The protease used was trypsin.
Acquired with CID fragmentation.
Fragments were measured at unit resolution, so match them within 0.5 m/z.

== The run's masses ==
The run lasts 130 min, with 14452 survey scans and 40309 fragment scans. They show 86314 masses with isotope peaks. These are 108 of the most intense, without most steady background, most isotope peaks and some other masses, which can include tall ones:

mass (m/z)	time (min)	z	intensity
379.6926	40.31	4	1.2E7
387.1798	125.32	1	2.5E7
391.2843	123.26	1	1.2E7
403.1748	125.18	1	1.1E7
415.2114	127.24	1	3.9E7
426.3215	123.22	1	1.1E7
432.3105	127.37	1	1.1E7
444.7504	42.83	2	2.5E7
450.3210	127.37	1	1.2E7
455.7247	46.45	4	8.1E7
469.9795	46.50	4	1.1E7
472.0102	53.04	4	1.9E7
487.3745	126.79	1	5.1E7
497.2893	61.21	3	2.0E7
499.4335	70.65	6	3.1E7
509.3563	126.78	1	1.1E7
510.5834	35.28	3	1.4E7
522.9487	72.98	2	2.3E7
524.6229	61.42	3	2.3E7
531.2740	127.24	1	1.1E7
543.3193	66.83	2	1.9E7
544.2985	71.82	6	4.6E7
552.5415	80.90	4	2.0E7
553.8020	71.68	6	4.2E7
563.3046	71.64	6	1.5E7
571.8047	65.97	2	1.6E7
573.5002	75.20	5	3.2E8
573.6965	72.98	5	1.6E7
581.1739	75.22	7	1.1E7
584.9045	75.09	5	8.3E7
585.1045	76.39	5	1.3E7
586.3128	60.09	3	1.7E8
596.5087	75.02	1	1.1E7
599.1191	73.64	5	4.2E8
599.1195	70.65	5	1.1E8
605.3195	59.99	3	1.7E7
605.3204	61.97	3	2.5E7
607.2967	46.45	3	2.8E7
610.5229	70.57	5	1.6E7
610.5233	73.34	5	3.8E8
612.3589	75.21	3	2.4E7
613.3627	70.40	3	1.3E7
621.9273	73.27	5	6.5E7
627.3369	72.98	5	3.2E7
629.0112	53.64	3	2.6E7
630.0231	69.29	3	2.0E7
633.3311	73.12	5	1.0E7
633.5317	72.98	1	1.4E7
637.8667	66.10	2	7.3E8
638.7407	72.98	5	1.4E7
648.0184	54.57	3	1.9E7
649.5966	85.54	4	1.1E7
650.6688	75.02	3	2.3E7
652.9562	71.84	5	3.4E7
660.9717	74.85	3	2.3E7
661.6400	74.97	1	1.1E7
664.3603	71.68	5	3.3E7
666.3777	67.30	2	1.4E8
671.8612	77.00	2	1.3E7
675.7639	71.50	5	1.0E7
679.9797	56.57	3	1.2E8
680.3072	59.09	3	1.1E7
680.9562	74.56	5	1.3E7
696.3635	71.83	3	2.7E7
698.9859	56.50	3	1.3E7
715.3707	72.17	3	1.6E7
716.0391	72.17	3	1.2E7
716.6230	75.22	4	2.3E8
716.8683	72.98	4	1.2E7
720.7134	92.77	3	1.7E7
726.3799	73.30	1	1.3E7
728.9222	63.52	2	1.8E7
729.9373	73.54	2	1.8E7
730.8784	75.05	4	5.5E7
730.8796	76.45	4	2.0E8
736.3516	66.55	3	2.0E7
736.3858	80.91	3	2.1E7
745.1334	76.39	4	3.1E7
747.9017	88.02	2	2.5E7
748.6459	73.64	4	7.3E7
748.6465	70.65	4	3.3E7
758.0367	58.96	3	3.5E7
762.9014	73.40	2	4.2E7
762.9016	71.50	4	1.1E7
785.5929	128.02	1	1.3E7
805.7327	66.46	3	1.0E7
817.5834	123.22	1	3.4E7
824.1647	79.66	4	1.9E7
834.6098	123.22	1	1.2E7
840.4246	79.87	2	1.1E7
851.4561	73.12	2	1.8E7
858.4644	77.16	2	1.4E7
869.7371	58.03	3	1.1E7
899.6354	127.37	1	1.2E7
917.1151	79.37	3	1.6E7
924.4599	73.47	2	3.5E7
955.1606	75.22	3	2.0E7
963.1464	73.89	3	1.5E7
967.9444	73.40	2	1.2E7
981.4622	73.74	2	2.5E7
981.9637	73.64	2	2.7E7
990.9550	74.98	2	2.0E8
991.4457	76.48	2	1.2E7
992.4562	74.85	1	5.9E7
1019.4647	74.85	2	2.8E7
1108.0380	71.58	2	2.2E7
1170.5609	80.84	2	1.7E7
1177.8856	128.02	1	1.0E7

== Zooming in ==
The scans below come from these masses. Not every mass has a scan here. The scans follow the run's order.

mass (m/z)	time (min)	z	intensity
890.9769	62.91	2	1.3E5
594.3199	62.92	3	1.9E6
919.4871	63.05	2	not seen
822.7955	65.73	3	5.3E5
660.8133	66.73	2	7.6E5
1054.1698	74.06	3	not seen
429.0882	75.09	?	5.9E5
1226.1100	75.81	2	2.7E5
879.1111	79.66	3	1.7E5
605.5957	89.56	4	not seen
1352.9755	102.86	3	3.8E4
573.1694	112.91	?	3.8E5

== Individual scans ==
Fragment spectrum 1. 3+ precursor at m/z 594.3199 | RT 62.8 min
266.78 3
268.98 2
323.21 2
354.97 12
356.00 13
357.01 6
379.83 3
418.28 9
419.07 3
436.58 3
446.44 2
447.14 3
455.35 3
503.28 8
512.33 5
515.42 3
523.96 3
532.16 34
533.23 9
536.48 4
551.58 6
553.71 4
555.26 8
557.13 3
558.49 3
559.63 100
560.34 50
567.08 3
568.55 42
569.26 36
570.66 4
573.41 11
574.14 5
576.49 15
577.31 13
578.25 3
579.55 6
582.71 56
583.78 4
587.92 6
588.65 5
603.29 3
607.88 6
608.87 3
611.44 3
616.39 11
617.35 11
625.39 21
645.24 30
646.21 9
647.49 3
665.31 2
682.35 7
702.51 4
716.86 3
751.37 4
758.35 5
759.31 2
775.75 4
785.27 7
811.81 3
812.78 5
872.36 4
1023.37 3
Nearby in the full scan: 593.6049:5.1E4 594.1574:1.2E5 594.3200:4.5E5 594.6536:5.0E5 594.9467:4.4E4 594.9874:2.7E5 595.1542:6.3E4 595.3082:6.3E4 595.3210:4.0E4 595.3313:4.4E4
Peptide call: ASTLHLQTGNLLNWGR (prob. 0.99)
Peaks accounted for:
* 418.28 = y3+
* 532.16 = y4+
* 645.24 = y5+
* 758.35 = y6+
* 872.36 = y7+
* 751.37 = b7+
* 455.35 = b9++
* 1023.37 = b10+
* 512.33 = b10++
* 568.55 = b11++
* 625.39 = b12++
* 682.35 = b13++
* 354.97 = b4-H2O+
* 559.63 = b11-H2O++
* 616.39 = b12-H2O++
* 533.23 = y4+ 13C
* 646.21 = y5+ 13C
* 759.31 = y6+ 13C

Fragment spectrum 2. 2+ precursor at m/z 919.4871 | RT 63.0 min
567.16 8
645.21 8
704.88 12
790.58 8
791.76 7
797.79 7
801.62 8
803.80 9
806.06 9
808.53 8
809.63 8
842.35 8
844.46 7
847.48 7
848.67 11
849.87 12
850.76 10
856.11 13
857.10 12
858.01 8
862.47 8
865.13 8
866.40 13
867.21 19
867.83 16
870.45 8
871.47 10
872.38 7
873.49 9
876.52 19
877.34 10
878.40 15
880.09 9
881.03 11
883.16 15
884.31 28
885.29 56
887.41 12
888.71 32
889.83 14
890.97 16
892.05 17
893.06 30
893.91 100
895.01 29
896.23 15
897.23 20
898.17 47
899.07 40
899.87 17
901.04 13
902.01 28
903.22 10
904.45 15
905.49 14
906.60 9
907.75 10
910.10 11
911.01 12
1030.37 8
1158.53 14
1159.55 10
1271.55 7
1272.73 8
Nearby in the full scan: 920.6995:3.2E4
Peptide call: [Carbamidomethyl]-ASTLHLQTGNLLNWGR (prob. 0.30)
Peaks accounted for:
* 645.21 = y5+
* 1030.37 = y9+
* 1158.53 = y10+
* 1271.55 = y11+
* 704.88 = y12++
* 567.16 = b5+
* 808.53 = b7+
* 790.58 = b7-H2O+
* 1159.55 = y10+ 13C

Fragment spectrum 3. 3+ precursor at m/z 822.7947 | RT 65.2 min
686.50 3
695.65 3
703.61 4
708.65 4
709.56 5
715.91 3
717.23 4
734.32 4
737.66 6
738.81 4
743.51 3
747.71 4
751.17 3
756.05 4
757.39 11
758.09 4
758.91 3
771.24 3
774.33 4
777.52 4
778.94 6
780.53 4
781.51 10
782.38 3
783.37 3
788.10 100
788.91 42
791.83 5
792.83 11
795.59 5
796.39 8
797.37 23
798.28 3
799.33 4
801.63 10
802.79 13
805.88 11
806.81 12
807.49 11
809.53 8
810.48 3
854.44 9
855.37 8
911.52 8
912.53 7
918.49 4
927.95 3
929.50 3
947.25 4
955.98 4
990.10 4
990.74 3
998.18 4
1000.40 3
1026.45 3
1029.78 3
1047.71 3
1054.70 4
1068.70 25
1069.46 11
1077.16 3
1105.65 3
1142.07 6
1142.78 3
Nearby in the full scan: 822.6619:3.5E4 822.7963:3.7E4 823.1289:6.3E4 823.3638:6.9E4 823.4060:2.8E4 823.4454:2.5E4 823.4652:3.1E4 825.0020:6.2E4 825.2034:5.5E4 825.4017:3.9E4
Peptide call: unknown

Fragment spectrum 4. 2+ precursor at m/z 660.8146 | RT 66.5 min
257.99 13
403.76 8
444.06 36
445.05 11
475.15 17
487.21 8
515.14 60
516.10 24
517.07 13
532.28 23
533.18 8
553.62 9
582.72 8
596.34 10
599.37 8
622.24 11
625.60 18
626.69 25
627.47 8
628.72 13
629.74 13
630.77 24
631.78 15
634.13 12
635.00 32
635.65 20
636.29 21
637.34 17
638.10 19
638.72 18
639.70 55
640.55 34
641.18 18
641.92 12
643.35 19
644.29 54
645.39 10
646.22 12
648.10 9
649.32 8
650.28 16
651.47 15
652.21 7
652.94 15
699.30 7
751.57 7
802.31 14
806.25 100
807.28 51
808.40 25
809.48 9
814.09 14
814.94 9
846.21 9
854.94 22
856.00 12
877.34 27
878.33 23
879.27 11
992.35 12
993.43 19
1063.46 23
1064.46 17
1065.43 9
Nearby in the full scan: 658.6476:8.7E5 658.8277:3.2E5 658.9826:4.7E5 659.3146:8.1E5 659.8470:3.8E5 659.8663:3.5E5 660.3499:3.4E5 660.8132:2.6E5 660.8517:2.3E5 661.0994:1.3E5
Peptide call: WAWAPSFPAC[Carbamidomethyl]K (prob. 0.98)
Peaks accounted for:
* 475.15 = y4+
* 622.24 = y5+
* 806.25 = y7+
* 403.76 = y7++
* 877.34 = y8+
* 1063.46 = y9+
* 532.28 = y9++
* 257.99 = b2+
* 444.06 = b3+
* 515.14 = b4+
* 699.30 = b6+
* 846.21 = b7+
* 487.21 = a4+
* 445.05 = b3+ 13C
* 516.10 = b4+ 13C
* 807.28 = y7+ 13C
* 1064.46 = y9+ 13C

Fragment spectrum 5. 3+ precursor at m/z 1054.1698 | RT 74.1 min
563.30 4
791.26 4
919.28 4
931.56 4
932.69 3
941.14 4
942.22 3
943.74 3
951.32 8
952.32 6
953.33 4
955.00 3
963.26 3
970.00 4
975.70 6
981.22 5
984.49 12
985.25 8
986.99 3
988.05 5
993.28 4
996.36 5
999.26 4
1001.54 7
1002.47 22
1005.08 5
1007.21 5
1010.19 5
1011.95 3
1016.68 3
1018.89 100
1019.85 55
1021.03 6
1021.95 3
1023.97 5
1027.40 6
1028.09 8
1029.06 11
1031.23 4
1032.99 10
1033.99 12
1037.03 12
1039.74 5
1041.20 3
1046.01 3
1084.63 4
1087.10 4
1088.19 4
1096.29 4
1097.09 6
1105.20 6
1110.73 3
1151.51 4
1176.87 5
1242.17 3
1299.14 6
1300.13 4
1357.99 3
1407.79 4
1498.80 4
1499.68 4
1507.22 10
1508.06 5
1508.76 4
Peptide call: GQFHEYQESTIGAAFLTQTVC[Carbamidomethyl]LDDTTVK selected as M+1 (prob. 0.30)
Peaks accounted for:
* 563.30 = y5+
* 951.32 = y8+
* 1151.51 = y10+
* 941.14 = b17++
* 1005.08 = b18++
* 1105.20 = b20++
* 1299.14 = b23++
* 1507.22 = b27++
* 1029.06 = y27-H2O+++
* 1002.47 = b8-NH3+
* 1018.89 = y19-H2O++ or y19-NH3++
* 952.32 = y8+ 13C

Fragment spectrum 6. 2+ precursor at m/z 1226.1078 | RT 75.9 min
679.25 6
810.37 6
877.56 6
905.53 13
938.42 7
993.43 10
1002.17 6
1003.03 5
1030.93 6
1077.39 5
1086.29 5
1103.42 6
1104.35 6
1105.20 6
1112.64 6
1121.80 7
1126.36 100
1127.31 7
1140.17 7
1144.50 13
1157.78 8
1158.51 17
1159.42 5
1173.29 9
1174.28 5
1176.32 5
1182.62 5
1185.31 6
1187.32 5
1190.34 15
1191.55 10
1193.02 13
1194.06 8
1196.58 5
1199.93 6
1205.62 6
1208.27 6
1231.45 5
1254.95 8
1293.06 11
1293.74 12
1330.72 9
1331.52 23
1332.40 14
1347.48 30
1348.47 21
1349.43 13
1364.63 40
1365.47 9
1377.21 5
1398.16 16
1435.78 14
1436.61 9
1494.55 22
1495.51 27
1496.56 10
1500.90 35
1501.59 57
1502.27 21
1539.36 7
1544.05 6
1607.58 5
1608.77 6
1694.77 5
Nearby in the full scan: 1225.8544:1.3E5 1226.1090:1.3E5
Peptide call: LIAQAC[Carbamidomethyl]VSIFPDSGNFNVDNIR selected as M+1 (prob. 0.45); or LIAQAC[Carbamidomethyl]VSIFPDSGN[Deamidated]FNVDNIR (prob. 0.15)
Peaks accounted for (best match):
* 877.56 = y7+
* 1347.48 = y12+
* 1494.55 = y13+
* 1694.77 = y15+
* 1112.64 = y20++
* 1330.72 = y12-NH3+
* 938.42 = b9-H2O+
* 1182.62 = b11-H2O+
* 1348.47 = y12+ 13C

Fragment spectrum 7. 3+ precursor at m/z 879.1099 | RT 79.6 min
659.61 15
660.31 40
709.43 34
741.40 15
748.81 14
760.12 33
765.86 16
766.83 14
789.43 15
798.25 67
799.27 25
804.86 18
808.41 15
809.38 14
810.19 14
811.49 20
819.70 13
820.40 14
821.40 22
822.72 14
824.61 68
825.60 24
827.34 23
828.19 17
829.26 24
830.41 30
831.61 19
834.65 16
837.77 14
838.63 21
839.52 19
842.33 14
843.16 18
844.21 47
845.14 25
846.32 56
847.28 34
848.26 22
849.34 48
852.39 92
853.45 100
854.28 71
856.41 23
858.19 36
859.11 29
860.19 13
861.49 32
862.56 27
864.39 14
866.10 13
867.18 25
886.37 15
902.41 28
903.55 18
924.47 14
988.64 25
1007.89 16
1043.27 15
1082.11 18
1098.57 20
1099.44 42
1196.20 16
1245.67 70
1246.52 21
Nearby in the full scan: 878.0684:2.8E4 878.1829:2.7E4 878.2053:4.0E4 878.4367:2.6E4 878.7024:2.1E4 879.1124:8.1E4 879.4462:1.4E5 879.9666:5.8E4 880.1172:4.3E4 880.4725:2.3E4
Peptide call: [Carbamidomethyl]-RAEISNAIDQYVTGTIGEGEDLVK (prob. 0.35)
Peaks accounted for:
* 660.31 = y6+
* 789.43 = y7+
* 846.32 = y8+
* 804.86 = y15++
* 709.43 = b12++
* 760.12 = b13++
* 988.64 = b18++
* 659.61 = y13++ or b11++
* 847.28 = y8+ 13C

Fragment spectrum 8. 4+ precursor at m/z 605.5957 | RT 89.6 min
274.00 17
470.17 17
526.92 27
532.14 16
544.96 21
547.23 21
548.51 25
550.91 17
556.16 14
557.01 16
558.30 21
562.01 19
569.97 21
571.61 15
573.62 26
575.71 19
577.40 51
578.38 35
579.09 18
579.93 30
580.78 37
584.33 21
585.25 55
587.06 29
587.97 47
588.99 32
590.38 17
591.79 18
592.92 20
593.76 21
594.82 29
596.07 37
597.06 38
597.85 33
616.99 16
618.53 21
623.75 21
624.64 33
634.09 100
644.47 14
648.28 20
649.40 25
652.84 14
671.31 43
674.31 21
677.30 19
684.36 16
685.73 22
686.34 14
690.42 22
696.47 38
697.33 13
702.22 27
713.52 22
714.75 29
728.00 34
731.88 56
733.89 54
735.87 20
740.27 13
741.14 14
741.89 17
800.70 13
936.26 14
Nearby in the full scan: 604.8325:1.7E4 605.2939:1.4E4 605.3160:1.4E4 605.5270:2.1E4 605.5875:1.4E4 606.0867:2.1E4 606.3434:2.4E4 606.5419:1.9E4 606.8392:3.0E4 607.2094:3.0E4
Peptide call: GYLELLDHVLLTLQKPNPDLK (prob. 0.99)
Peaks accounted for:
* 690.42 = y12++
* 740.27 = y13++
* 696.47 = y18+++
* 733.89 = y19+++
* 684.36 = b12++
* 741.14 = b13++
* 579.93 = b15+++
* 558.30 = b5-H2O+
* 577.40 = y10++ or b10++
* 634.09 = y11++ or b11++

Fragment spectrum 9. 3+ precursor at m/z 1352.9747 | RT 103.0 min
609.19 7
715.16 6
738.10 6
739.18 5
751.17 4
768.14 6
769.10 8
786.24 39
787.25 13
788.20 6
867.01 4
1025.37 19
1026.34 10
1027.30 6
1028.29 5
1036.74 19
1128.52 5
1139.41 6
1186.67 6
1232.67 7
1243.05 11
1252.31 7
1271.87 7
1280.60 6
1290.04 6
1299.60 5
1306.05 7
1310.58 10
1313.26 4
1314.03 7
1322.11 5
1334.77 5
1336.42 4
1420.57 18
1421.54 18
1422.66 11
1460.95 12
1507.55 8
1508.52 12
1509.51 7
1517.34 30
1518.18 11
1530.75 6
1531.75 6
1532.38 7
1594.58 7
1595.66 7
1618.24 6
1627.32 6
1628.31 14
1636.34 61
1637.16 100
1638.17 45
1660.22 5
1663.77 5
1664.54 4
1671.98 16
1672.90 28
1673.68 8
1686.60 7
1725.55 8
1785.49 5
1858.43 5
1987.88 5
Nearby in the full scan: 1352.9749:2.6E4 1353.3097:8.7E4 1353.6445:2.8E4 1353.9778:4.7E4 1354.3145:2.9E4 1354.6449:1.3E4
Peptide call: ESQEQLAPLSDDFLLDALSQDFSSPANISSLEFEDAK (prob. 0.90)
Peaks accounted for:
* 609.19 = y5+
* 738.10 = y6+
* 1025.37 = y9+
* 1420.57 = y13+
* 1507.55 = y14+
* 1128.52 = y21++
* 1243.05 = y23++
* 1636.34 = y30++
* 1671.98 = y31++
* 715.16 = b6+
* 786.24 = b7+
* 1686.60 = b15+
* 1660.22 = b31++
* 1290.04 = y24-H2O++
* 1627.32 = y30-H2O++
* 1036.74 = y19++ or b19++
* 1310.58 = b24-H2O++ or b24-NH3++
* 1421.54 = y26-NH3++ or y26-H2O++
* 787.25 = b7+ 13C
* 1026.34 = y9+ 13C

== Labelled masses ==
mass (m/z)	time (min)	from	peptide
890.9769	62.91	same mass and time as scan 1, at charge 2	ASTLHLQTGNLLNWGR
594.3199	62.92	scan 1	ASTLHLQTGNLLNWGR
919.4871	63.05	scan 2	[Carbamidomethyl]-ASTLHLQTGNLLNWGR (only a guess)
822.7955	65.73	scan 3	no label
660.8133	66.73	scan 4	WAWAPSFPAC[Carbamidomethyl]K
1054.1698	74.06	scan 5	GQFHEYQESTIGAAFLTQTVC[Carbamidomethyl]LDDTTVK selected as M+1 (only a guess)
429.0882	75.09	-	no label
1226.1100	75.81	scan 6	LIAQAC[Carbamidomethyl]VSIFPDSGNFNVDNIR selected as M+1 (only a guess)
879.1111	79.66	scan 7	[Carbamidomethyl]-RAEISNAIDQYVTGTIGEGEDLVK (only a guess)
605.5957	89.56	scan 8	GYLELLDHVLLTLQKPNPDLK
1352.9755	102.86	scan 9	ESQEQLAPLSDDFLLDALSQDFSSPANISSLEFEDAK
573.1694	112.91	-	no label